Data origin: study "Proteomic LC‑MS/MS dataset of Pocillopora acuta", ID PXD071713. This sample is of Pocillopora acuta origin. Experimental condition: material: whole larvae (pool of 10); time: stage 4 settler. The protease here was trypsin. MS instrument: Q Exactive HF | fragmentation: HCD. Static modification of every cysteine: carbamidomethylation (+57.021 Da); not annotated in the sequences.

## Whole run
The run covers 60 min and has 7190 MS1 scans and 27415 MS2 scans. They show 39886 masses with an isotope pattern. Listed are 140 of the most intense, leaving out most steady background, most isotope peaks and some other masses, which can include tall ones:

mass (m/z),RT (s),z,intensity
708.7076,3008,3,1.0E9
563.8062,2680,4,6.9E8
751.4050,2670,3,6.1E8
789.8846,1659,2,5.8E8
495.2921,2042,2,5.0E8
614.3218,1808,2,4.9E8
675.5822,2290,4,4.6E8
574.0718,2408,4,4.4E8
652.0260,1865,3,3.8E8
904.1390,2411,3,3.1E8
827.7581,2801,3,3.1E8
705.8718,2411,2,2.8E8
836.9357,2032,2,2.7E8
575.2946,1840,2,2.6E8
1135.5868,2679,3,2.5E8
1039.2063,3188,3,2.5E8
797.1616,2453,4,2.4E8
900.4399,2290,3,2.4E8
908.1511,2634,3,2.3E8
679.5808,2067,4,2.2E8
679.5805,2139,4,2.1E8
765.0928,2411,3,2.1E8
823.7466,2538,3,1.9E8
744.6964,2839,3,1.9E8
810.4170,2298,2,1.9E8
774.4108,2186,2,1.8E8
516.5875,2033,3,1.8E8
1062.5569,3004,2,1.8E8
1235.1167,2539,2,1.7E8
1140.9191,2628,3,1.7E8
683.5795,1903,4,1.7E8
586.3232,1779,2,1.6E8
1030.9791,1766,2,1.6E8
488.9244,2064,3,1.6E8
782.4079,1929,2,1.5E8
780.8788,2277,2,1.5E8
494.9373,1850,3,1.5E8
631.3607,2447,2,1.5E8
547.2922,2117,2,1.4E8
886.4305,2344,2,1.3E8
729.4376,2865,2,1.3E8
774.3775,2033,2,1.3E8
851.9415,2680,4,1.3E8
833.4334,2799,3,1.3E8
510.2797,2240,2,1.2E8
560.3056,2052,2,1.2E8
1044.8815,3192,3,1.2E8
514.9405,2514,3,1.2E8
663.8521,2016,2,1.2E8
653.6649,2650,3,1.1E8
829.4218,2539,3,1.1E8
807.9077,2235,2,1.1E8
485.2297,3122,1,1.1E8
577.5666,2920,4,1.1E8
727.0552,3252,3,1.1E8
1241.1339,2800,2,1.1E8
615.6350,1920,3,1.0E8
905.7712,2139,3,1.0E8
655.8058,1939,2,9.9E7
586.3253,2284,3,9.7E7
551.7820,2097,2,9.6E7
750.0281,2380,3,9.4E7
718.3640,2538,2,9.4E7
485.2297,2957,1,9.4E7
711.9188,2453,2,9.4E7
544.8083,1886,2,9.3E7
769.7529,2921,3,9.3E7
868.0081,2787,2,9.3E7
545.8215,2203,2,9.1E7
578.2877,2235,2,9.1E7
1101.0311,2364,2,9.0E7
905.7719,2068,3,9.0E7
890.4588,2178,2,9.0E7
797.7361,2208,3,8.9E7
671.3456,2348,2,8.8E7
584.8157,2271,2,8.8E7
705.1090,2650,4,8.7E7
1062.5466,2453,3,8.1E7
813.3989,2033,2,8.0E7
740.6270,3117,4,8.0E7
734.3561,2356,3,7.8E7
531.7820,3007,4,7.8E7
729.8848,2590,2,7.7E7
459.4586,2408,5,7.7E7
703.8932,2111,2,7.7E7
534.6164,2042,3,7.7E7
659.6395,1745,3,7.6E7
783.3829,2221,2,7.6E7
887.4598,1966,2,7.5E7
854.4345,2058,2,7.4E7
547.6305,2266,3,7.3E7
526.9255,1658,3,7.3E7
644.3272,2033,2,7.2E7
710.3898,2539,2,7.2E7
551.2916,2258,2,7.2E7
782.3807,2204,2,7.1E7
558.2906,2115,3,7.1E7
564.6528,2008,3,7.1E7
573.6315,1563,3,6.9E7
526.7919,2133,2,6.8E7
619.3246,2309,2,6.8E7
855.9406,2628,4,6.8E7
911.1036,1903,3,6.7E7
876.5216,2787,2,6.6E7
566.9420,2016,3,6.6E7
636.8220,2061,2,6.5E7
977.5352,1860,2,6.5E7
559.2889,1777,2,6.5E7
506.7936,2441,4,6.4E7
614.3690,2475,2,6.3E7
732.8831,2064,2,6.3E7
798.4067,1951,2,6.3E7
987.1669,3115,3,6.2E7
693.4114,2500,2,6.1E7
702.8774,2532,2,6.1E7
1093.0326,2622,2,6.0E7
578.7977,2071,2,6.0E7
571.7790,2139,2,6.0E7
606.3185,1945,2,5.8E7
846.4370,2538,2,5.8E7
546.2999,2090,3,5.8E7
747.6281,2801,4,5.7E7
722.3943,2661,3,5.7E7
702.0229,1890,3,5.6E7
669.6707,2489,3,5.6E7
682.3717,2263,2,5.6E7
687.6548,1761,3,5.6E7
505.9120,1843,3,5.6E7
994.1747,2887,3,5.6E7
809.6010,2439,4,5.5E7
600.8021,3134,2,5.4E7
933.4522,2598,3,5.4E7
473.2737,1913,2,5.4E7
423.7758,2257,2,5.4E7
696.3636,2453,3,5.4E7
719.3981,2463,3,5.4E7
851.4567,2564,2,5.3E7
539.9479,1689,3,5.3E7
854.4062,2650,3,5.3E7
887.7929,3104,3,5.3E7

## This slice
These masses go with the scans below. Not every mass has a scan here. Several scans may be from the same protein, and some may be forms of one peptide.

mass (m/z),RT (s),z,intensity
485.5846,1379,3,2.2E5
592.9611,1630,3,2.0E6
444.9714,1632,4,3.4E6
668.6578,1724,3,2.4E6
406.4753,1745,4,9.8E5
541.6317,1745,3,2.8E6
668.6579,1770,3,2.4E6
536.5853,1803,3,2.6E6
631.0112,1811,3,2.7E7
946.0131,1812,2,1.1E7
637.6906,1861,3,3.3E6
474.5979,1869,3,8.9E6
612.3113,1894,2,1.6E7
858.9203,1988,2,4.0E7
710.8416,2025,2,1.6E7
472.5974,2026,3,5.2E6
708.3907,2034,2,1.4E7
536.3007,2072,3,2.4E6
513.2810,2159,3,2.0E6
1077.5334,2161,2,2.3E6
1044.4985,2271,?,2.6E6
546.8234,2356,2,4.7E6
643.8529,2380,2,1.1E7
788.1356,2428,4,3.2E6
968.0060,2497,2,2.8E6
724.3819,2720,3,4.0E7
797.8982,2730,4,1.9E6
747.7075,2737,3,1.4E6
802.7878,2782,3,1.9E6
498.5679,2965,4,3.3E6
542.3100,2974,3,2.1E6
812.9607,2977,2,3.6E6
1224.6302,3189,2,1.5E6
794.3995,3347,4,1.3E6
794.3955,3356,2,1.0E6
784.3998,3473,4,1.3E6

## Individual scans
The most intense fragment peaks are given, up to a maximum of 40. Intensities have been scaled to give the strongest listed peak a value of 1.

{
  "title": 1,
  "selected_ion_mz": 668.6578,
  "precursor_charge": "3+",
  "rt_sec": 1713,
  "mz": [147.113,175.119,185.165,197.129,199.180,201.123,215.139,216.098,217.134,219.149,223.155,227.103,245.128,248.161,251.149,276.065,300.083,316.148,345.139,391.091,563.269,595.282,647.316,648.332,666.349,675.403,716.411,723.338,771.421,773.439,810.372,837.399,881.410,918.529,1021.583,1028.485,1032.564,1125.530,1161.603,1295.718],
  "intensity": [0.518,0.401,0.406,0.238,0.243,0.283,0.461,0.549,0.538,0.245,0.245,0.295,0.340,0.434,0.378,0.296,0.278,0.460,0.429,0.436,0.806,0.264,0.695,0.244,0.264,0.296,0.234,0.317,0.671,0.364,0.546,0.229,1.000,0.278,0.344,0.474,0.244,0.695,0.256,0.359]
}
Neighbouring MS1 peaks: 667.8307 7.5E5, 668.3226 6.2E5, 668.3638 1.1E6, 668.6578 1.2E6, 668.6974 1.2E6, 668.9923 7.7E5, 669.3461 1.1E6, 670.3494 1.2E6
Potential peptides: no peptide assigned
Several fragments fit a peptide of similar m/z: TNEIHIYTLDKNTLVTK (3+, m/z 668.36): y1 147.113, b2 216.098, y2 248.161, b3 345.139, b5 595.282, y6 675.403, y8 918.529, y11 1295.718

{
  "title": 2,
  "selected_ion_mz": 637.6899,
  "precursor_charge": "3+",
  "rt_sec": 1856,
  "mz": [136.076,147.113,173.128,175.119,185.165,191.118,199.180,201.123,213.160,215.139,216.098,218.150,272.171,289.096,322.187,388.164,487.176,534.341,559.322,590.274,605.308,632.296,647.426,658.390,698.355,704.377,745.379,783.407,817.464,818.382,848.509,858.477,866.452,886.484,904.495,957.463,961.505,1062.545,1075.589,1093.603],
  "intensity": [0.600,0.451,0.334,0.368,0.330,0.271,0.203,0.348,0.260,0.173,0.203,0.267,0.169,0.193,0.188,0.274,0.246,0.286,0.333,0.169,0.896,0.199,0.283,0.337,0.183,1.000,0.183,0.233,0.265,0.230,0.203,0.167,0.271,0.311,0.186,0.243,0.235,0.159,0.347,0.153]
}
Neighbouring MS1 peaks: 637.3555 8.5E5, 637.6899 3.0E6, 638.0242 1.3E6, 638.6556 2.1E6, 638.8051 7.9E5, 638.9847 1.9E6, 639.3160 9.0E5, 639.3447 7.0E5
Potential peptides:
  VLIHAISGGTGSLVCQVAK isolated at M+1, probability 0.99
From: Probable quinone oxidoreductase (pdam_00010262, A0A3M6TMK8, Pocillopora damicornis)
Marked peaks:
mz,ion
704.377,y6
605.308,y5
147.113,y1
201.123,y2-NH3
1075.589,b12-H2O
185.165,a2
886.484,y8-H2O
534.341,b5
647.426,b6
388.164,VCQ internal
218.150,y2
817.464,y7
213.160,b2
216.098,GGT internal
848.509,b9
289.096,CQ internal
322.187,IHA internal
904.495,y8
1093.603,b12

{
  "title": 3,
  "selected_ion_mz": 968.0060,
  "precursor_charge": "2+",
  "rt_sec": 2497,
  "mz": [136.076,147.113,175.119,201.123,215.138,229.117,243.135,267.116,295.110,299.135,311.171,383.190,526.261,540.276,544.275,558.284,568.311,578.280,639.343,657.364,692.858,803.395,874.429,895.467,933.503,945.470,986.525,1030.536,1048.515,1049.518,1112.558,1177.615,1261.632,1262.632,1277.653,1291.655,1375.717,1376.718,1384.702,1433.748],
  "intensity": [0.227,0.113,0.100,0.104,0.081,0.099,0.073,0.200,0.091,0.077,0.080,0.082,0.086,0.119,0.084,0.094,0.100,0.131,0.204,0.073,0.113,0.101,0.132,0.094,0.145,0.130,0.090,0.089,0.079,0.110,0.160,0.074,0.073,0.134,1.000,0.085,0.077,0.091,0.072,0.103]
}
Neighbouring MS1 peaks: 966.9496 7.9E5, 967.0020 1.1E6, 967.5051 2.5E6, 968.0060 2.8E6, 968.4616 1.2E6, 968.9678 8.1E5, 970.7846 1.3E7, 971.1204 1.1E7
Potential peptides:
  LGASATGVPGEVSGYLAAWK isolated at M+1, probability 0.90
From: Gamma-glutamyltransferase (pdam_00021829, A0A3M6UZ92, Pocillopora damicornis)
Marked peaks:
mz,ion
1277.653,y12
136.076,imm. Y
639.343,b8-H2O
540.276,b7-H2O
147.113,y1
201.123,EV-CO internal
1433.748,y14
229.117,EV internal
895.467,y8
558.284,b7
1376.718,y13
383.190,VPGE internal
311.171,b4-H2O
657.364,b8

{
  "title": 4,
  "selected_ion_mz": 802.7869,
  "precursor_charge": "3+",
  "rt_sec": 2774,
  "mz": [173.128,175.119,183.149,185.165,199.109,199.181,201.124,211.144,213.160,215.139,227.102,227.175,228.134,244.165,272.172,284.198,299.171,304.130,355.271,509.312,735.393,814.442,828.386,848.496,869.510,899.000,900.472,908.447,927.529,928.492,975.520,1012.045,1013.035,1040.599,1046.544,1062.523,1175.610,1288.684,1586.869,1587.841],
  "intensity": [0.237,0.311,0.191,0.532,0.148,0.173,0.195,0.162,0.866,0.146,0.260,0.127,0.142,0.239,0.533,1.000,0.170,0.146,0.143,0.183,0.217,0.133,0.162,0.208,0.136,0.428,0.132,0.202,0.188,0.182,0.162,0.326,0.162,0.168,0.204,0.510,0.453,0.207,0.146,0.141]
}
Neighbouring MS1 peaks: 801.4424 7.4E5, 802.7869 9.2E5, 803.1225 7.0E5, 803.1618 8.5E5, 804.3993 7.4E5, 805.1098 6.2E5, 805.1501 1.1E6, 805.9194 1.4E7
Potential peptides:
  VIAVPEPLGGALIIGQESITYHK isolated at M+1, probability 0.90
From: DNA damage-binding protein 1 (pdam_00016147, A0A3M6UTJ2, Pocillopora damicornis)
Marked peaks:
mz,ion
284.198,b3
213.160,b2
185.165,a2
1062.523,y9
1175.610,y10
899.000,y17++
1012.045,y19++
227.102,PE internal
173.128,SI-CO internal
1288.684,y11
201.124,SI internal
183.149,PL-CO internal
509.312,PLGGAL internal
199.181,LI-CO internal
299.171,IGQ internal
211.144,PL internal
199.109,PE-CO internal
215.139,IT internal
1586.869,y15
228.134,LGG internal
227.175,LI internal

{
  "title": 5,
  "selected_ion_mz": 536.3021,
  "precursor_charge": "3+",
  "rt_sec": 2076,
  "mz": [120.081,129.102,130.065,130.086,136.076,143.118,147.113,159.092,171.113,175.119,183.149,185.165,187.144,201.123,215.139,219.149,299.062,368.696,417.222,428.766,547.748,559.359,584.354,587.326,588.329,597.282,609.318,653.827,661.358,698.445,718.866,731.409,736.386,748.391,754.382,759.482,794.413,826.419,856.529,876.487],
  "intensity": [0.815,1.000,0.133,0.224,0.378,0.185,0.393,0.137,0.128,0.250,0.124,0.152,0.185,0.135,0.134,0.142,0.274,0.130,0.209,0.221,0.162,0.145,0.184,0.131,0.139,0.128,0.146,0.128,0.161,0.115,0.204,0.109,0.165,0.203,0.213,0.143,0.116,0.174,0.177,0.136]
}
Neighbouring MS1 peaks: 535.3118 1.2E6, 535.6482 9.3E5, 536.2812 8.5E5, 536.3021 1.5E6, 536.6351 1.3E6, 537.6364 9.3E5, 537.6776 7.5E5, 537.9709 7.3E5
Potential peptides:
  KFAVDAVKLEDMIK, probability 0.60
  none of these, probability 0.40
From: Transaldolase (pdam_00006654, A0A3M6TKN8, Pocillopora damicornis), if the peptide is right
Marked peaks:
mz,ion
129.102,y1-H2O
120.081,imm. F
147.113,y1
130.086,y1-NH3
748.391,y6
876.487,y7
731.409,b7

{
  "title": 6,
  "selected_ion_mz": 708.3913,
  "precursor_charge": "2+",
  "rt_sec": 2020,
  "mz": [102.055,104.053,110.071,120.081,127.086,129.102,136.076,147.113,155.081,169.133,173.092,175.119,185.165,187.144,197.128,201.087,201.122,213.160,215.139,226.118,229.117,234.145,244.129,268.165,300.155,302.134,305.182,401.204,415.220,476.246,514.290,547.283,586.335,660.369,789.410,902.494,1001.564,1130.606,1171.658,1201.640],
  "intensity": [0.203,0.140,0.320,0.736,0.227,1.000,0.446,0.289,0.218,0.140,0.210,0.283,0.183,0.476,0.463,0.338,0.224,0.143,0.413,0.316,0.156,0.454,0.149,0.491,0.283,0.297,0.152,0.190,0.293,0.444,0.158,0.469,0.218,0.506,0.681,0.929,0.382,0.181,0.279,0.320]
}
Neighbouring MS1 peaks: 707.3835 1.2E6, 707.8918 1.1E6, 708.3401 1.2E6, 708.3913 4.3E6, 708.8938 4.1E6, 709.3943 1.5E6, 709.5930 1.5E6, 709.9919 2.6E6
Potential peptides:
  KDPGLSELLLDSK isolated at M+1, probability 0.60
  none of these, probability 0.40
From: Gamma-glutamyltransferase (pdam_00021829, A0A3M6UZ92, Pocillopora damicornis), if the peptide is right
Marked peaks:
mz,ion
129.102,y1-H2O
234.145,y2
226.118,b2-H2O
147.113,y1
1171.658,y11
586.335,y11++
102.055,imm. E
244.129,b2

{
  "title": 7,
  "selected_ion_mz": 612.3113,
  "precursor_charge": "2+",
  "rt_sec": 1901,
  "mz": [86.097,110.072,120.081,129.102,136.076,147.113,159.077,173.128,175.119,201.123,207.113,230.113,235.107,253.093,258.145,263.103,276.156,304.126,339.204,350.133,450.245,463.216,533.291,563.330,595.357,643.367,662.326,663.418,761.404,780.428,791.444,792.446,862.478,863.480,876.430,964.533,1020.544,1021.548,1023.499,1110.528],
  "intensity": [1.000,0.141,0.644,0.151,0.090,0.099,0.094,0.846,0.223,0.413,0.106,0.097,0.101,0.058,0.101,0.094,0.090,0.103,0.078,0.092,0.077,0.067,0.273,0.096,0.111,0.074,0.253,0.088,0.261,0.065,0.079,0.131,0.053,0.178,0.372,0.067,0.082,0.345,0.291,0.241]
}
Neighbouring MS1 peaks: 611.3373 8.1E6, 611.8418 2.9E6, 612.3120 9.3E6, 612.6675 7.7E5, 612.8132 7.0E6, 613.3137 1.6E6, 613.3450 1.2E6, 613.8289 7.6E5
Potential peptides:
  LSFDVEGSIEK, probability 0.99
From: Transaldolase (pdam_00006654, A0A3M6TKN8, Pocillopora damicornis)
Marked peaks:
mz,ion
86.097,imm. L/I
173.128,a2
120.081,imm. F
201.123,b2
876.430,y8
1023.499,y9
533.291,y5
761.404,y7
1110.528,y10
129.102,y1-H2O
207.113,SF-CO internal
258.145,y2-H2O
235.107,SF internal
147.113,y1
263.103,FD internal
350.133,SFD internal
276.156,y2
463.216,b4
Likely also present: SLGTAEVIFQR (2+, m/z 610.84): y1 175.119, y3 450.245, y4 563.330, y6 791.444, y7 862.478, y9 1020.544

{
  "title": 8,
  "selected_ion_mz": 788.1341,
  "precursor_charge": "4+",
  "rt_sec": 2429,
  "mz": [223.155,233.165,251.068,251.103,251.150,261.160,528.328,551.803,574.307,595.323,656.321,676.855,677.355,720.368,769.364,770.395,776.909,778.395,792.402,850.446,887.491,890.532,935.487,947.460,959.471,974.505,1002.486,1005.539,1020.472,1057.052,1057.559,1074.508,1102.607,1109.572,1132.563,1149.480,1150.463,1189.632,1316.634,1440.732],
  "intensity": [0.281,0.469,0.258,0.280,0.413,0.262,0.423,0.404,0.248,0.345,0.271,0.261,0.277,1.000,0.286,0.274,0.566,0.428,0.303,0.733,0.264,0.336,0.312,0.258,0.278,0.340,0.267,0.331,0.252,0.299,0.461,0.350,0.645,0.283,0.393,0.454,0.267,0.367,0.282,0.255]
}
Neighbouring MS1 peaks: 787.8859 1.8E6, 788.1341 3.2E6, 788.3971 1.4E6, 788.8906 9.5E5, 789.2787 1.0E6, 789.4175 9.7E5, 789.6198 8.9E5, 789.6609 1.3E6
Potential peptides:
  LDSQNNQGYEWLFISYSPDFSKPQRK isolated at M+2, probability 0.45
  LDSQN[Deamidated]NQGYEWLFISYSPDFSKPQRK isolated at M+1, probability 0.15
  LDSQNN[Deamidated]QGYEWLFISYSPDFSKPQRK isolated at M+1, probability 0.15
  none of these, probability 0.25
From: a variant or close relative of Twinfilin (PMEA_00027848, A0AAU9XQY0, Pocillopora meandrina), if the peptide is right
Marked peaks, assuming the first:
mz,ion
720.368,y12++
850.446,y14++
1102.607,y9
776.909,y13++
233.165,LF-CO internal
1149.480,b10
528.328,y4
551.803,y9++
1189.632,y10
595.323,y10++
890.532,y7
1005.539,y8
251.103,SY internal
677.355,y11++ 13C
261.160,LF internal
676.855,y11++

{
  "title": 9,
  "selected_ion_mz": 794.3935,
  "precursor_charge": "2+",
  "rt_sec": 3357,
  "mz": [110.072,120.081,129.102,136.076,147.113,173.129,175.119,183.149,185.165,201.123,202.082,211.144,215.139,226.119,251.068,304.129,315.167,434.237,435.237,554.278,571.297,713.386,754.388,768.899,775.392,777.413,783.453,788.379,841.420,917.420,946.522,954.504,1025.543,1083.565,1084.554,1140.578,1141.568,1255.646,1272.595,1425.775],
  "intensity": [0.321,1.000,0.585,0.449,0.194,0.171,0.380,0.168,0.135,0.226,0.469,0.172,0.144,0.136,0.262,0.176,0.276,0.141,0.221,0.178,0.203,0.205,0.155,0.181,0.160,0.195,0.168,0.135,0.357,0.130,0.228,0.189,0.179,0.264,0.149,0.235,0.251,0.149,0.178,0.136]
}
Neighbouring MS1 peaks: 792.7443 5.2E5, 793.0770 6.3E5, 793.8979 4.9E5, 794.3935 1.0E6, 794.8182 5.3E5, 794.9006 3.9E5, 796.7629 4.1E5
Potential peptides:
  QGM[Oxidation]TAHYLVHTTGR, probability 0.99
From: Probable quinone oxidoreductase (pdam_00010262, A0A3M6TMK8, Pocillopora damicornis)
Marked peaks:
mz,ion
136.076,imm. Y
175.119,y1
110.072,imm. H
1083.565,y9
946.522,y8
571.297,y5
554.278,y5-NH3
783.453,y7
1255.646,y11
434.237,y4

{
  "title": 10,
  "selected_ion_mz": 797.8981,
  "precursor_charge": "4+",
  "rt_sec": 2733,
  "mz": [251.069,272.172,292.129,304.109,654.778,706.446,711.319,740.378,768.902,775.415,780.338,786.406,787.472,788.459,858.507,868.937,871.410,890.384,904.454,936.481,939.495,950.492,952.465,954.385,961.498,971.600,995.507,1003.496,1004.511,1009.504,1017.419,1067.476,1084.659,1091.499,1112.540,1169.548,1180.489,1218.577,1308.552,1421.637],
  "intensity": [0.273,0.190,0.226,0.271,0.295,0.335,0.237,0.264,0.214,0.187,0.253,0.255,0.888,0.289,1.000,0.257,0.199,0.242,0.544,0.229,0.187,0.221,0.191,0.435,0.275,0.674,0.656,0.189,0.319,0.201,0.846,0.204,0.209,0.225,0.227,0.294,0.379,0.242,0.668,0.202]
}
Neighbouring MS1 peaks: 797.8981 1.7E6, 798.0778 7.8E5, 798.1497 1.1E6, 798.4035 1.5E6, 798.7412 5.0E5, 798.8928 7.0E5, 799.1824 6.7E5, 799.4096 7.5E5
Potential peptides:
  VPDEISFEQAATSM[Oxidation]IQGLTAHYLVHTTGR, probability 0.45
  IRAETIAAEDILHDMGAISIISSDSQAM[Oxidation]GR isolated at M+1, probability 0.20
  none of these, probability 0.35
From: a variant or close relative of Probable quinone oxidoreductase (pdam_00010262, A0A3M6TMK8, Pocillopora damicornis), if the peptide is right
Marked peaks, assuming the first:
mz,ion
1169.548,b11-H2O
768.902,y14-NH3++
Likely also present: SEFTDHASAAYQILAGNLATAIK (3+, m/z 798.08): y8 787.472, y9 858.507, b11 1180.489, b12 1308.552, b13 1421.637

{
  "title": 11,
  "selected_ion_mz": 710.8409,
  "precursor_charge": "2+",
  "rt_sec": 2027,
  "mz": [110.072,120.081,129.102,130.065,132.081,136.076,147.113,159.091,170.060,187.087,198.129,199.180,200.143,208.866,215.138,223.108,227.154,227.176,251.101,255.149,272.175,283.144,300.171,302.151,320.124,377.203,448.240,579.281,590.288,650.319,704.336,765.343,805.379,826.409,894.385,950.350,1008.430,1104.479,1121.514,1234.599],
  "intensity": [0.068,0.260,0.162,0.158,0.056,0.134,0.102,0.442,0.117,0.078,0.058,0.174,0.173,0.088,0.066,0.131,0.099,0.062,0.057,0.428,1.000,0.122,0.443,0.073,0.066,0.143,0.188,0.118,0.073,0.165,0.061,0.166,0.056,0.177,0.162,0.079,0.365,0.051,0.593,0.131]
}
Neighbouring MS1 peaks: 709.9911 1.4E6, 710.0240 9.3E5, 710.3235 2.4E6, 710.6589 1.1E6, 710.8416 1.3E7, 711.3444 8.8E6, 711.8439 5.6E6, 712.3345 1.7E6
Potential peptides:
  WLLNEDAMATEK, probability 0.99
From: Transaldolase (pdam_00006654, A0A3M6TKN8, Pocillopora damicornis)
Marked peaks:
mz,ion
272.175,a2
1121.514,y10
300.171,b2
159.091,imm. W
1008.430,y9
448.240,y4
199.180,LL-CO internal
765.343,y7
650.319,y6
129.102,y1-H2O
894.385,y8
377.203,y3
1234.599,y11
579.281,y5
147.113,y1
227.176,LL internal
1104.479,y10-NH3

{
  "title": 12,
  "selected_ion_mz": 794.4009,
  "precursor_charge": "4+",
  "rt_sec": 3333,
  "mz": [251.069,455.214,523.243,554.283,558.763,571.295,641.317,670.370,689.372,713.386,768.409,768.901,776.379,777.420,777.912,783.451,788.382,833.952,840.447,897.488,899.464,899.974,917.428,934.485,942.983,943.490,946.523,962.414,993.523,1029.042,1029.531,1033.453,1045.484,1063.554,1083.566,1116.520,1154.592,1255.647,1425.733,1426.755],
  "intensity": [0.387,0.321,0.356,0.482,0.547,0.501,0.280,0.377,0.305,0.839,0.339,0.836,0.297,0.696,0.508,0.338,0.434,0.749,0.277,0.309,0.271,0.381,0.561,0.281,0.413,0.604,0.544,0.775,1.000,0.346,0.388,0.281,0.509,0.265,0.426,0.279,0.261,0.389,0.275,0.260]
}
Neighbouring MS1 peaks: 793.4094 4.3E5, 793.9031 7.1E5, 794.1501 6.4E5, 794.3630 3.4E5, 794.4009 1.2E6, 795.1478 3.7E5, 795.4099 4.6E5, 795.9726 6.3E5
Potential peptides:
  VPDEISFEQAATSMIQGLTAHYLVHTTGR isolated at M+2, probability 0.70
  PVDEISFEQAATSMIQGLTAHYLVHTTGR isolated at M+2, probability 0.25
From: a variant or close relative of Probable quinone oxidoreductase (pdam_00010262, A0A3M6TMK8, Pocillopora damicornis), if the peptide is right
Marked peaks, assuming the first:
mz,ion
993.523,y18++
713.386,y13++
768.901,y14-NH3++
833.952,y15++
777.420,y14++
943.490,y17++ 13C
917.428,b8
946.523,y8
1045.484,b9
571.295,y5
554.283,b5
788.382,b7
1083.566,y9
942.983,y17++
1255.647,y11
670.370,y6
1029.042,y19++
768.409,y14-H2O++
783.451,y7
455.214,PDEI internal
934.485,y17-NH3++
641.317,b6
1116.520,b10
1425.733,y13
899.464,y16++
1154.592,y10

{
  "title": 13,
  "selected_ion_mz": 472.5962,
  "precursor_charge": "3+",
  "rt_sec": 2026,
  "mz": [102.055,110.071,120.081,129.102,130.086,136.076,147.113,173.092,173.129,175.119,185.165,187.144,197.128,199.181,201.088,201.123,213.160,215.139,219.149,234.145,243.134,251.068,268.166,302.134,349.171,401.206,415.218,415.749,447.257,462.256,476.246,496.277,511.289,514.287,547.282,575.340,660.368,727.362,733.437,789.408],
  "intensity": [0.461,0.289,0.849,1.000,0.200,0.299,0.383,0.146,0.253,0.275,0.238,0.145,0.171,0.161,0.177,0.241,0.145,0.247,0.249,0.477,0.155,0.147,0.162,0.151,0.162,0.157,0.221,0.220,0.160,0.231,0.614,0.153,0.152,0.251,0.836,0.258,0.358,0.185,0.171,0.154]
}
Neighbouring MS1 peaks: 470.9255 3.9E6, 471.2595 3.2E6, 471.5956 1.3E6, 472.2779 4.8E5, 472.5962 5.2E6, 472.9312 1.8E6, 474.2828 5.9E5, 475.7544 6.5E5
Potential peptides:
  KDPGLSELLLDSK isolated at M+1, probability 0.99
From: Gamma-glutamyltransferase (pdam_00021829, A0A3M6UZ92, Pocillopora damicornis)
Marked peaks:
mz,ion
129.102,y1-H2O
234.145,y2
102.055,imm. E
147.113,y1
575.340,y5
462.256,y4
130.086,y1-NH3
727.362,b7
349.171,y3
511.289,b5

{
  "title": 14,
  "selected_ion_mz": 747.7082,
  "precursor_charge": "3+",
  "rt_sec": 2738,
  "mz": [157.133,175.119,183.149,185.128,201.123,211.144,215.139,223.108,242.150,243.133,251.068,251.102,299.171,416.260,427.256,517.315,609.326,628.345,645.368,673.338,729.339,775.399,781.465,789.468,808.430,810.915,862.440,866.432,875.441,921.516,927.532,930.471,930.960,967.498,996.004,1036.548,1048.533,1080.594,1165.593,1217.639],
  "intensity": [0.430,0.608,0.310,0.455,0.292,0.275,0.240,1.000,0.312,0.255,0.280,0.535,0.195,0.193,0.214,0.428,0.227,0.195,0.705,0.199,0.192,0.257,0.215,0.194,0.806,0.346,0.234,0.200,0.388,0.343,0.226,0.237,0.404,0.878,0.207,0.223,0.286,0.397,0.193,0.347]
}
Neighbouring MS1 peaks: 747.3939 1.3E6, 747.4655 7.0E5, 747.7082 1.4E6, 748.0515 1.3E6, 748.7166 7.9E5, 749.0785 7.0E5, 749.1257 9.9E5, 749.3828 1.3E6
Potential peptides:
  SYLQEAGQFHLGEFVNVFR, probability 0.90
From: DNA damage-binding protein 1 (pdam_00016147, A0A3M6UTJ2, Pocillopora damicornis)
Marked peaks:
mz,ion
223.108,a2
967.498,y8
175.119,y1
251.102,b2
930.960,y16-NH3++
1080.594,y9
875.441,y15++
1217.639,y10
810.915,y14++
242.150,LQ internal
775.399,y13++
930.471,y16-H2O++
609.326,y10++
996.004,y17++
866.432,y15-H2O++

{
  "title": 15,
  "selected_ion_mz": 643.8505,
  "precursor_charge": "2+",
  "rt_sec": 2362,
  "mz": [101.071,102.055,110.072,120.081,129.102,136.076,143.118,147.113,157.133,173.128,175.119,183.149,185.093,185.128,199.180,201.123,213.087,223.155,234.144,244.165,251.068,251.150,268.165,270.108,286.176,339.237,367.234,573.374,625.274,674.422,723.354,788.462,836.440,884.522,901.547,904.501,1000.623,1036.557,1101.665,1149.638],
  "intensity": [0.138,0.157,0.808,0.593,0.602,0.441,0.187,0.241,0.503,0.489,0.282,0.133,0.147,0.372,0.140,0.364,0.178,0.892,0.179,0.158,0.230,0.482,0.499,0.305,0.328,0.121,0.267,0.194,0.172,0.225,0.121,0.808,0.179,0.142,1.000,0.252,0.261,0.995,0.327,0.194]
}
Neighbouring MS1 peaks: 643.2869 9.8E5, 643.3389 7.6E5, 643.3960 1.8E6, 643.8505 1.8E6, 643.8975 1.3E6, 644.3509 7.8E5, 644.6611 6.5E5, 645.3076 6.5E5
Potential peptides:
  DPGLSELLLDSK, probability 0.80
  HISIISAFWGR, probability 0.10
From: Gamma-glutamyltransferase (pdam_00021829, A0A3M6UZ92, Pocillopora damicornis), if the peptide is right
Marked peaks, assuming the first:
mz,ion
129.102,y1-H2O
270.108,b3
904.501,y8
147.113,y1
234.144,y2
213.087,b2
102.055,imm. E
185.093,a2
Likely also present: ALTVLNTALLTR (2+, m/z 643.40): y1 175.119, b2 185.128, b3 286.176, y5 573.374, y6 674.422, y7 788.462, y8 901.547, y10 1101.665

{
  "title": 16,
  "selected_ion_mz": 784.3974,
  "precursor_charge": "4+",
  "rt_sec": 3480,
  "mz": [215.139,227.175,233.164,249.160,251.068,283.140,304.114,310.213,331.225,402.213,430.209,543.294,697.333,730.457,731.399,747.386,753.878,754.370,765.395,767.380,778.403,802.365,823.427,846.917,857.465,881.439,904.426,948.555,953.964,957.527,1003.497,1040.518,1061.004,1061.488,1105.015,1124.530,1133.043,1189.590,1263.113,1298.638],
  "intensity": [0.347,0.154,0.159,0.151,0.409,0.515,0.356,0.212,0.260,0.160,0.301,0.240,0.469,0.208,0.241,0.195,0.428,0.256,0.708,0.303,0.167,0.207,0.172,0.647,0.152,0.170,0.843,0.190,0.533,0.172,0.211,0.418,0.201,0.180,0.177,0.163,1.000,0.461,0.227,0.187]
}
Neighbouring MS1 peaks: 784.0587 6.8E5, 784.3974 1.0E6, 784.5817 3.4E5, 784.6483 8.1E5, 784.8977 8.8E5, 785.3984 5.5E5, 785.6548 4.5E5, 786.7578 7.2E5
Potential peptides:
  ITIPNAFIGSDVVDWLYSHVEGFQDRR, probability 0.99
From: Dishevelled (pdam_00014584, A0A3M6UHN9, Pocillopora damicornis)
Marked peaks:
mz,ion
1133.043,y19++
904.426,y14++
846.917,y13++
953.964,y15++
283.140,PNA internal
697.333,y11++
1189.590,y20++
753.878,y12++
215.139,b2
430.209,PNAF internal
331.225,y2
543.294,PNAFI internal
1263.113,y21++
310.213,b3-H2O
1003.497,y16++
1061.004,y17++
1298.638,y22++
778.403,y6
1124.530,y19-NH3++

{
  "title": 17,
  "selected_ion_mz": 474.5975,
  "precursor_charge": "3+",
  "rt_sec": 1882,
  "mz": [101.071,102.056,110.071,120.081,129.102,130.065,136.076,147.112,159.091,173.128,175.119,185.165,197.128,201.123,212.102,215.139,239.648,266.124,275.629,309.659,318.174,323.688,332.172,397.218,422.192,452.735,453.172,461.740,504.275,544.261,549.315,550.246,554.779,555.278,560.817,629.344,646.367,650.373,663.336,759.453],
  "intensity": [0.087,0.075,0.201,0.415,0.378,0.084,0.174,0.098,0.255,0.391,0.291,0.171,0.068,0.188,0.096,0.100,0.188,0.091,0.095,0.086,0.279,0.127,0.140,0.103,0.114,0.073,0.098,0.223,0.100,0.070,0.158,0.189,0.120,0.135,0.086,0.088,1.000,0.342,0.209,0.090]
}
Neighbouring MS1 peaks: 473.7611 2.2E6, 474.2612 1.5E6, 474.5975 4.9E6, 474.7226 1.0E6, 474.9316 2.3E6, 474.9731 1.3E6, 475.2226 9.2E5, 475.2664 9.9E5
Potential peptides:
  FHHQLLPNFLR, probability 0.99
From: Gamma-glutamyltransferase (pdam_00021829, A0A3M6UZ92, Pocillopora damicornis)
Marked peaks:
mz,ion
646.367,y5
120.081,imm. F
175.119,y1
663.336,b5
110.071,imm. H
550.246,b4
549.315,y4
332.172,b5++
323.688,y5++
422.192,b3
212.102,PN internal
275.629,b4++
266.124,HQ internal
759.453,y6
629.344,y5-NH3
101.071,imm. Q
560.817,y9-NH3++

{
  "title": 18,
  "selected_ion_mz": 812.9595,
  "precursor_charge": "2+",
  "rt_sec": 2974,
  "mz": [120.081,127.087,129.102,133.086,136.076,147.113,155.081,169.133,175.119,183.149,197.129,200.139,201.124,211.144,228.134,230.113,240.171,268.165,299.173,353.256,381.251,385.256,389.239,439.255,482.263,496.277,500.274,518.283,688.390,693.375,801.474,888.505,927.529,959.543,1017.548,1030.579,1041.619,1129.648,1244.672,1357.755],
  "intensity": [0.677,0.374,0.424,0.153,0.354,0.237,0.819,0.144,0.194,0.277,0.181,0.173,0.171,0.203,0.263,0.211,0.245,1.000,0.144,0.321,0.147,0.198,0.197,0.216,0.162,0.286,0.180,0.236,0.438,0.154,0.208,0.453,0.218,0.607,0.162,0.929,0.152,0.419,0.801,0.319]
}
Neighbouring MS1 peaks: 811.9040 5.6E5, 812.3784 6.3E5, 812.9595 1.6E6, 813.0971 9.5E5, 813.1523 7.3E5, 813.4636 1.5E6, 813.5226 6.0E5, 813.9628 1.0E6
Potential peptides:
  GPLLDVAASLGLEIEK, probability 0.99
From: Twinfilin (PMEA_00027848, A0AAU9XQY0, Pocillopora meandrina)
Marked peaks:
mz,ion
268.165,b3
1030.579,y10
155.081,b2
1244.672,y12
959.543,y9
888.505,y8
688.390,y6
129.102,y1-H2O
1129.648,y11
127.087,a2
353.256,a4
1357.755,y13
496.277,b5
183.149,PL-CO internal
240.171,a3
147.113,y1
518.283,y4
439.255,PLLD internal
230.113,AAS internal
801.474,y7
211.144,PL internal
389.239,y3
500.274,y4-H2O
201.124,SL internal
381.251,b4

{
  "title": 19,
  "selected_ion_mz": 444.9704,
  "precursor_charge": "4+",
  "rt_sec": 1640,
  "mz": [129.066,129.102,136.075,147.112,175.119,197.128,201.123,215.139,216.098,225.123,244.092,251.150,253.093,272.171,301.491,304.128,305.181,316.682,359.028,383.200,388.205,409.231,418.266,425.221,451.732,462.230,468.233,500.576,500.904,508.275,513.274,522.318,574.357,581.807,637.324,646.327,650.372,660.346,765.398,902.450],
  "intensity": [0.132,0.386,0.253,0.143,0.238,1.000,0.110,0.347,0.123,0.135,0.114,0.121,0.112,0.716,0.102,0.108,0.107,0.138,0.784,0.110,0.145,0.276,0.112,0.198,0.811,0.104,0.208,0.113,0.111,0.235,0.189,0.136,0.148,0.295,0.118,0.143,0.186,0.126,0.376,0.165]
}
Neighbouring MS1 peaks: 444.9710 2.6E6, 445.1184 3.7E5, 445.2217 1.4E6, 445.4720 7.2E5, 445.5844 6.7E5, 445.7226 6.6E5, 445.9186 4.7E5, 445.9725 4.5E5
Potential peptides:
  ELNEEFLHDQLHPR, probability 0.99
From: Twinfilin (PMEA_00027848, A0AAU9XQY0, Pocillopora meandrina)
Marked peaks:
mz,ion
451.732,y7++
272.171,y2
765.398,y6
215.139,a2
581.807,y9++
409.231,y3
175.119,y1
508.275,y8++
650.372,y5
902.450,y7
388.205,y9+++
646.327,y10++
522.318,y4
225.123,b2-H2O
216.098,NE-CO internal
251.150,LH internal
637.324,y10-H2O++
244.092,NE internal
253.093,HD internal
383.200,y6++
301.491,y7+++
Likely also present: IRNEFTGVLTGK (3+, m/z 445.58): y1 147.112, y3 305.181, y4 418.266, b4 513.274, y6 574.357, b5 660.346

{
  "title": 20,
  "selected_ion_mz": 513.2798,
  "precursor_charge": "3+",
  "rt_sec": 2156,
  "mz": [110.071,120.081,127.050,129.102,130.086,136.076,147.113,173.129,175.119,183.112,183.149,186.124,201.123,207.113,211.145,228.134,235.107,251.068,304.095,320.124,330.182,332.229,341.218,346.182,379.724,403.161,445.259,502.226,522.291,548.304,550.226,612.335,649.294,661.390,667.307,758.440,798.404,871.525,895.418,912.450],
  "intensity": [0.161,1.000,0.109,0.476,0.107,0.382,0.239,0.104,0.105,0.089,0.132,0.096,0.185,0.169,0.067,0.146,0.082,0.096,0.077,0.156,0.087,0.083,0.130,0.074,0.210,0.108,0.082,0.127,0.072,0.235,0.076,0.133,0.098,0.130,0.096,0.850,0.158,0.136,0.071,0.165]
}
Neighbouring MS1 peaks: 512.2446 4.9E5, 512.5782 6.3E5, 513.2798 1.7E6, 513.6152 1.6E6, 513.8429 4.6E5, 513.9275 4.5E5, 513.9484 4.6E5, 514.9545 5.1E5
Potential peptides:
  FGDFTVLPLSEGKK, probability 0.99
From: Probable quinone oxidoreductase (pdam_00010262, A0A3M6TMK8, Pocillopora damicornis)
Marked peaks:
mz,ion
120.081,imm. F
758.440,y7
129.102,y1-H2O
147.113,y1
548.304,y5
379.724,y7++
201.123,TV internal
320.124,b3
871.525,y8
612.335,PLSEGK internal
183.149,LP-CO internal
661.390,y6
130.086,y1-NH3
173.129,TV-CO internal
649.294,b6-H2O
667.307,b6
186.124,GK internal
183.112,TV-H2O internal
332.229,y3
550.226,b5-H2O
211.145,LP internal

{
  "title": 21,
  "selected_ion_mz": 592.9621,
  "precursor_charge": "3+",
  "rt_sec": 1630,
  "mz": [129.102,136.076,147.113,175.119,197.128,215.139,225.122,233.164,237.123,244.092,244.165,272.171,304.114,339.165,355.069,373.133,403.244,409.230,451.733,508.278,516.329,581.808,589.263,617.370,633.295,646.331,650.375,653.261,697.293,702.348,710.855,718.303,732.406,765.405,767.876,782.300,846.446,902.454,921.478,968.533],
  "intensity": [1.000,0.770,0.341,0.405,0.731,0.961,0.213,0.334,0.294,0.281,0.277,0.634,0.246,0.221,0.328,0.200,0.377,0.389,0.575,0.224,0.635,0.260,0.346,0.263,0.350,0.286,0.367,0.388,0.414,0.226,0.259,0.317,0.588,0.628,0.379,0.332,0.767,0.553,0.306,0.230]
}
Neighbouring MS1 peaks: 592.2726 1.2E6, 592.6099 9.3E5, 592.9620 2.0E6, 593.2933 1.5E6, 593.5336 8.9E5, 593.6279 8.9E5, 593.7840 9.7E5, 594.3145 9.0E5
Same neutral mass as scan 19, in a different charge state and at about the same time. Recurring here: scan 19's y3, y5, y6, y7, y7++, y8++, y9++ and y10++.
Potential peptides:
  ELNEEFLHDQLHPR, probability 0.99
From: Twinfilin (PMEA_00027848, A0AAU9XQY0, Pocillopora meandrina)
Marked peaks:
mz,ion
215.139,a2
272.171,y2
765.405,y6
451.733,y7++
902.454,y7
175.119,y1
409.230,y3
767.876,y12++
650.375,y5
646.331,y10++
581.808,y9++
710.855,y11++
702.348,y11-NH3++
508.278,y8++
339.165,b3-H2O
225.122,b2-H2O
373.133,NEE internal

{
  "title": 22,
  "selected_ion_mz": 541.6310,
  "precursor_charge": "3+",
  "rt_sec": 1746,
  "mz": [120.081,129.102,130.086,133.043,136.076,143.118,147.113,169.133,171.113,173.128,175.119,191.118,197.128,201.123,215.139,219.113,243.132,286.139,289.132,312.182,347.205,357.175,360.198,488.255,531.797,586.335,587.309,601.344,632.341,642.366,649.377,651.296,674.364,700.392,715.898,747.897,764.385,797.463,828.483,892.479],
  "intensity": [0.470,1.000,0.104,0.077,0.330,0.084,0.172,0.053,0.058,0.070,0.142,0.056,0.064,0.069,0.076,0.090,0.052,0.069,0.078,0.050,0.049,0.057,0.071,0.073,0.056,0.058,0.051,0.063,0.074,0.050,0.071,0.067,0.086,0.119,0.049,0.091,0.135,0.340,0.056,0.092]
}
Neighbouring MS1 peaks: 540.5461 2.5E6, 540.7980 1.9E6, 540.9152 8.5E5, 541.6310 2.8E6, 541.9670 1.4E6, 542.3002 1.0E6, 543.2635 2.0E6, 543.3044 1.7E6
Potential peptides:
  KFAVDAVKLEDM[Oxidation]IK, probability 0.99
From: Transaldolase (pdam_00006654, A0A3M6TKN8, Pocillopora damicornis)
Marked peaks:
mz,ion
129.102,y1-H2O
120.081,imm. F
147.113,y1
764.385,y6
700.392,y6-CH4SO
130.086,y1-NH3
892.479,y7
747.897,y13++
674.364,y12++
632.341,b6
286.139,AVD internal
651.296,y5
357.175,AVDA internal
828.483,y7-CH4SO
531.797,y9++
642.366,y12-CH4SO++
347.205,b3
715.898,y13-CH4SO++
Likely also present: LNKFESLELCKPVLQQGR (4+, m/z 540.54): y1 175.119, y3 360.198, y4 488.255, y5 601.344, y7 797.463

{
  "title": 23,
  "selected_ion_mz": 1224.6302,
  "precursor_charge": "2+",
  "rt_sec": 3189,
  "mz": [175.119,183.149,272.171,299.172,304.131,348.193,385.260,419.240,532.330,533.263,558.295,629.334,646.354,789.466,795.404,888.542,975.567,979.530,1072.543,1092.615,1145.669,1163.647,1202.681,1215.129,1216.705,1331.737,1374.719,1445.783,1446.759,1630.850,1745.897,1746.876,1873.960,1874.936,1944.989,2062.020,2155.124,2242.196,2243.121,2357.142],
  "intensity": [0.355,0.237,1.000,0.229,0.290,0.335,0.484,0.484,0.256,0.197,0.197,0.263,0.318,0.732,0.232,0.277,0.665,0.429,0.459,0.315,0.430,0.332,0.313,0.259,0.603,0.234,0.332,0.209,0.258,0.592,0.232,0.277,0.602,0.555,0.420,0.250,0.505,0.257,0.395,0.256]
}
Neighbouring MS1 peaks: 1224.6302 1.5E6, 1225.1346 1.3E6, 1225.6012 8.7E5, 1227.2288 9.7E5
Potential peptides:
  RVEPATGFVDGDLIESFLDLPR isolated at M+2, probability 0.60
  none of these, probability 0.40
From: DNA damage-binding protein 1 (pdam_00016147, A0A3M6UTJ2, Pocillopora damicornis), if the peptide is right
Marked peaks:
mz,ion
272.171,y2
385.260,y3
1072.543,b10
175.119,y1
348.193,SFL internal
1374.719,y12
1202.681,y10
1215.129,precursor-NH3++
2062.020,b19

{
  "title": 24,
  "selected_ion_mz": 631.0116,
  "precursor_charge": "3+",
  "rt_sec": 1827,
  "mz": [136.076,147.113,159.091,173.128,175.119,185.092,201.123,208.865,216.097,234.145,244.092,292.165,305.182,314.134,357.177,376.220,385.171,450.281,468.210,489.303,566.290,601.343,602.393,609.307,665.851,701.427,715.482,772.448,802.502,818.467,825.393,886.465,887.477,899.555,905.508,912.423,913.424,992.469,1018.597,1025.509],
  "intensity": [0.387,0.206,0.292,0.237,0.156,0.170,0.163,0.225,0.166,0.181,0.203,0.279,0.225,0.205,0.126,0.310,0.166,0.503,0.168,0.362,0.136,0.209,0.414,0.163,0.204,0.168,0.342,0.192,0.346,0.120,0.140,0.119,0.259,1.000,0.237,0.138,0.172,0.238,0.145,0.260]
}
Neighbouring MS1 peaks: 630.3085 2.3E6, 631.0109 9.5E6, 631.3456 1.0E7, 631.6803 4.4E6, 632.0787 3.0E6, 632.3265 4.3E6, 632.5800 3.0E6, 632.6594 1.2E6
Potential peptides:
  YKPTDATTNPSLLLAASK, probability 0.99
From: Transaldolase (pdam_00006654, A0A3M6TKN8, Pocillopora damicornis)
Marked peaks:
mz,ion
899.555,y9
450.281,y9++
602.393,y6
136.076,imm. Y
489.303,y5
802.502,y8
376.220,y4
292.165,b2
992.469,b9
173.128,SL-CO internal
305.182,y3
147.113,y1
314.134,PTD internal
234.145,y2
185.092,PS internal
385.171,PTDA internal
216.097,TN internal
201.123,SL internal

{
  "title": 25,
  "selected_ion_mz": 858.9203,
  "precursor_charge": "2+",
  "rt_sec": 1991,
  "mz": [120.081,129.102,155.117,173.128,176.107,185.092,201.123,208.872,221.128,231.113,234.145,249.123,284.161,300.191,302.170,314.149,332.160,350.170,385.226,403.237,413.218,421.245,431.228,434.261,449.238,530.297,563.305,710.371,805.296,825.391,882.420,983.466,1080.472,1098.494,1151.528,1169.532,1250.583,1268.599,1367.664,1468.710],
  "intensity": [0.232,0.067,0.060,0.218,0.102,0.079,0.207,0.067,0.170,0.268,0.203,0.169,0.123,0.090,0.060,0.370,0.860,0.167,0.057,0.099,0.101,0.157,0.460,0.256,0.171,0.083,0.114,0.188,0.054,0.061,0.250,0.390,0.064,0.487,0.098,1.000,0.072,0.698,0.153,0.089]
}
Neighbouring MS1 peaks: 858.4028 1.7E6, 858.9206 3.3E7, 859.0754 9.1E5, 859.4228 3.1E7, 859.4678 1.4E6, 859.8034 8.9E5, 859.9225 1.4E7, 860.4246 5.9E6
Potential peptides:
  FTTVVADTGDFESISK, probability 0.99
From: Transaldolase (pdam_00006654, A0A3M6TKN8, Pocillopora damicornis)
Marked peaks:
mz,ion
1169.532,y11
332.160,b3-H2O
1268.599,y12
1098.494,y10
431.228,b4-H2O
983.466,y9
231.113,b2-H2O
434.261,y4
882.420,y8
120.081,imm. F
173.128,TV-CO internal
201.123,TV internal
234.145,y2
710.371,y6
449.238,b4
221.128,a2
249.123,b2
350.170,b3
421.245,a4
1367.664,y13
284.161,TTV-H2O internal
563.305,y5
1151.528,y11-H2O
300.191,TVV internal
1468.710,y14
530.297,b5-H2O
1250.583,y12-H2O
129.102,y1-H2O
825.391,y7
302.170,TTV internal

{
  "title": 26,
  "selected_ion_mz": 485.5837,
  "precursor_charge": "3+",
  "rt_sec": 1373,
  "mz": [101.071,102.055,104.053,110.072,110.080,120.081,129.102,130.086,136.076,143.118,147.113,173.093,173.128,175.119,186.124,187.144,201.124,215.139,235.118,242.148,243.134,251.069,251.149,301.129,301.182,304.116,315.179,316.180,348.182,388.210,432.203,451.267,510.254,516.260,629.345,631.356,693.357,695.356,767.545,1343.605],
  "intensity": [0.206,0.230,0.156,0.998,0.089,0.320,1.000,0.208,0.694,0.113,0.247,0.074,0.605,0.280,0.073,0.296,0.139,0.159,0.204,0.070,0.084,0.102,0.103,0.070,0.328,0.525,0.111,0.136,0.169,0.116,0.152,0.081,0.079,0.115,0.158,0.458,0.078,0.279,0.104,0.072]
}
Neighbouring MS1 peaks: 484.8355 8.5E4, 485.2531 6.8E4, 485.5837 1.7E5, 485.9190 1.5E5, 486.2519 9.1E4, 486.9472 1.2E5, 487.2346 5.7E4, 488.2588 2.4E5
Potential peptides:
  LHHQLMPM[Oxidation]YIR, probability 0.99
From: Gamma-glutamyltransferase (pdam_00021829, A0A3M6UZ92, Pocillopora damicornis)
Marked peaks:
mz,ion
110.072,imm. H
136.076,imm. Y
631.356,y5-CH4SO
175.119,y1
695.356,y5
101.071,imm. Q
348.182,y5++
104.053,imm. M
316.180,y5-CH4SO++
388.210,b3
315.179,b5++
251.149,b2
451.267,y3
510.254,HQLM internal

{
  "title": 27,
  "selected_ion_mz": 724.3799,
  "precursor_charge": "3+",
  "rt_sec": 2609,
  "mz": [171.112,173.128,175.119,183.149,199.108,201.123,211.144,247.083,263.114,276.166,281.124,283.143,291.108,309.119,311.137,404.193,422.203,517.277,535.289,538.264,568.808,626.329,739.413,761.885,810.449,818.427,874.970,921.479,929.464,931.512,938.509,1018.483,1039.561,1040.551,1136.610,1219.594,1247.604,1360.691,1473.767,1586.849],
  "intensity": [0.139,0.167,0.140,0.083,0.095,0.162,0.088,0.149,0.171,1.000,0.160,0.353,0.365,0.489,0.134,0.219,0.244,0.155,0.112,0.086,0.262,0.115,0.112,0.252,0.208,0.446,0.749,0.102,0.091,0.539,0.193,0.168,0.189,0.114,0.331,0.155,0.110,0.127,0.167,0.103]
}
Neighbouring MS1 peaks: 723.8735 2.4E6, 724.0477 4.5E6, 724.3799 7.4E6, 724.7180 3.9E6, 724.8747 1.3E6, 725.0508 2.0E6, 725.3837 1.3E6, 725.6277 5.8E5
Potential peptides:
  SILPLLEEKEPCYIFYR isolated at M+1, probability 0.50
  none of these, probability 0.50
From: Twinfilin (PMEA_00027848, A0AAU9XQY0, Pocillopora meandrina), if the peptide is right
Marked peaks:
mz,ion
1018.483,y7
173.128,a2
201.123,b2
175.119,y1

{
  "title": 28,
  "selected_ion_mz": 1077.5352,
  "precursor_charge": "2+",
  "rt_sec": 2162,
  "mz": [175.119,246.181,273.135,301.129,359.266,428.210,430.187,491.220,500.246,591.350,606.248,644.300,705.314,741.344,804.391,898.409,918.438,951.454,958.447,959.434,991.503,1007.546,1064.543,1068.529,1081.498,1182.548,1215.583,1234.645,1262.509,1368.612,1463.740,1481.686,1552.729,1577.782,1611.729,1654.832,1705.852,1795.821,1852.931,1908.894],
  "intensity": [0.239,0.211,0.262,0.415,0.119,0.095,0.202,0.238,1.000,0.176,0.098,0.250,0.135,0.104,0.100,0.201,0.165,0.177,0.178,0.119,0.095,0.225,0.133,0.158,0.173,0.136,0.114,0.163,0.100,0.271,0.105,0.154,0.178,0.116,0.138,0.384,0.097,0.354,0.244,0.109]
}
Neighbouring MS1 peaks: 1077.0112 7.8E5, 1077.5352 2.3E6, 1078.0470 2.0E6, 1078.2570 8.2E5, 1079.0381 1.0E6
Potential peptides:
  IRDDPSSFYTGELAQDIVK, probability 0.99
From: Gamma-glutamyltransferase (pdam_00021829, A0A3M6UZ92, Pocillopora damicornis)
Marked peaks:
mz,ion
500.246,b4
1654.832,y15
1795.821,b16
1368.612,b12
246.181,y2
898.409,b16++
1552.729,b14
1081.498,b9
918.438,b8
1068.529,precursor-H2O++
1481.686,b13
1182.548,b10
359.266,y3
1908.894,b17
741.344,b13++

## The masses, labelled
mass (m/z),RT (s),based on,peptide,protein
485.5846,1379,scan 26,LHHQLMPM[Oxidation]YIR,Gamma-glutamyltransferase (A0A3M6UZ92)
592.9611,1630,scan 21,ELNEEFLHDQLHPR,Twinfilin (A0AAU9XQY0)
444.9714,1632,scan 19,ELNEEFLHDQLHPR,Twinfilin (A0AAU9XQY0)
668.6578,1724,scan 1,not assigned,-
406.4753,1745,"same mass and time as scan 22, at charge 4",KFAVDAVKLEDM[Oxidation]IK,Transaldolase (A0A3M6TKN8)
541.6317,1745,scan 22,KFAVDAVKLEDM[Oxidation]IK,Transaldolase (A0A3M6TKN8)
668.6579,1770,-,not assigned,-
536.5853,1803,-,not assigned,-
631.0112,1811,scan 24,YKPTDATTNPSLLLAASK,Transaldolase (A0A3M6TKN8)
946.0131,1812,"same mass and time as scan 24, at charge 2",YKPTDATTNPSLLLAASK,Transaldolase (A0A3M6TKN8)
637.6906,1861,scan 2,VLIHAISGGTGSLVCQVAK isolated at M+1,Probable quinone oxidoreductase (A0A3M6TMK8)
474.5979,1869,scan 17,FHHQLLPNFLR,Gamma-glutamyltransferase (A0A3M6UZ92)
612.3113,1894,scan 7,LSFDVEGSIEK,Transaldolase (A0A3M6TKN8)
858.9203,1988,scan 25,FTTVVADTGDFESISK,Transaldolase (A0A3M6TKN8)
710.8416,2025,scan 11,WLLNEDAMATEK,Transaldolase (A0A3M6TKN8)
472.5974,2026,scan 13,KDPGLSELLLDSK isolated at M+1,Gamma-glutamyltransferase (A0A3M6UZ92)
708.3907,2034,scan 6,KDPGLSELLLDSK isolated at M+1 (uncertain),"Gamma-glutamyltransferase (A0A3M6UZ92), if the peptide is right"
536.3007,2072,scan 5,KFAVDAVKLEDMIK (uncertain),"Transaldolase (A0A3M6TKN8), if the peptide is right"
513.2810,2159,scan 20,FGDFTVLPLSEGKK,Probable quinone oxidoreductase (A0A3M6TMK8)
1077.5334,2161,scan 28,IRDDPSSFYTGELAQDIVK,Gamma-glutamyltransferase (A0A3M6UZ92)
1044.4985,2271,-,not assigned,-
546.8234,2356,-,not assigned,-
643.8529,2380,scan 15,DPGLSELLLDSK (uncertain),"Gamma-glutamyltransferase (A0A3M6UZ92), if the peptide is right"
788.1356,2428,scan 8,LDSQNNQGYEWLFISYSPDFSKPQRK isolated at M+2 (only a guess),"a variant or close relative of Twinfilin (A0AAU9XQY0), if the peptide is right"
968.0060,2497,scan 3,LGASATGVPGEVSGYLAAWK isolated at M+1,Gamma-glutamyltransferase (A0A3M6UZ92)
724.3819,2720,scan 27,SILPLLEEKEPCYIFYR isolated at M+1 (uncertain),"Twinfilin (A0AAU9XQY0), if the peptide is right"
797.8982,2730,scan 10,VPDEISFEQAATSM[Oxidation]IQGLTAHYLVHTTGR (only a guess),"a variant or close relative of Probable quinone oxidoreductase (A0A3M6TMK8), if the peptide is right"
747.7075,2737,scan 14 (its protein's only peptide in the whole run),SYLQEAGQFHLGEFVNVFR,DNA damage-binding protein 1 (A0A3M6UTJ2) (rests on one peptide)
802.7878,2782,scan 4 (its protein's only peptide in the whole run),VIAVPEPLGGALIIGQESITYHK isolated at M+1,DNA damage-binding protein 1 (A0A3M6UTJ2) (rests on one peptide)
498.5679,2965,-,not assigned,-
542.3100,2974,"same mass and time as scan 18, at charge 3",GPLLDVAASLGLEIEK,Twinfilin (A0AAU9XQY0)
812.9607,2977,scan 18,GPLLDVAASLGLEIEK,Twinfilin (A0AAU9XQY0)
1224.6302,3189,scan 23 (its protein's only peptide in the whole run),RVEPATGFVDGDLIESFLDLPR isolated at M+2 (uncertain),"DNA damage-binding protein 1 (A0A3M6UTJ2), if the peptide is right (rests on one peptide)"
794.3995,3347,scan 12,VPDEISFEQAATSMIQGLTAHYLVHTTGR isolated at M+2 (uncertain),"a variant or close relative of Probable quinone oxidoreductase (A0A3M6TMK8), if the peptide is right"
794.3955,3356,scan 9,QGM[Oxidation]TAHYLVHTTGR,Probable quinone oxidoreductase (A0A3M6TMK8)
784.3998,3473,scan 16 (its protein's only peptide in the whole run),ITIPNAFIGSDVVDWLYSHVEGFQDRR,Dishevelled (A0A3M6UHN9) (rests on one peptide)

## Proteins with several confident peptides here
- Scans 2, 9 and 20: 3 peptides of Probable quinone oxidoreductase (pdam_00010262, A0A3M6TMK8, Pocillopora damicornis). These scans cover residues 159-172, 179-197 and 328-341 of its 359 residues. Scans 10 and 12 may belong here too.
- Scans 3, 13, 17, 26 and 28: 5 peptides of Gamma-glutamyltransferase (pdam_00021829, A0A3M6UZ92, Pocillopora damicornis). These scans cover residues 160-179, 222-234, 256-274, 395-405 and 1030-1040 of its 1124 residues. Scans 6 and 15 may belong here too.
- Scans 4 and 14: 2 peptides of DNA damage-binding protein 1 (pdam_00016147, A0A3M6UTJ2, Pocillopora damicornis). These scans cover residues 273-295 and 1065-1083 of its 1196 residues. Scan 23 may belong here too.
- Scans 7, 11, 22, 24 and 25: 5 peptides of Transaldolase (pdam_00006654, A0A3M6TKN8, Pocillopora damicornis). These scans cover residues 11-44, 101-111, 285-296 and 303-316 of its 321 residues. Scan 5 may belong here too.
- Scans 18, 19 and 21: 2 peptides of Twinfilin (PMEA_00027848, A0AAU9XQY0, Pocillopora meandrina). These scans cover residues 278-293 and 302-315 of its 346 residues. Scans 8 and 27 may belong here too.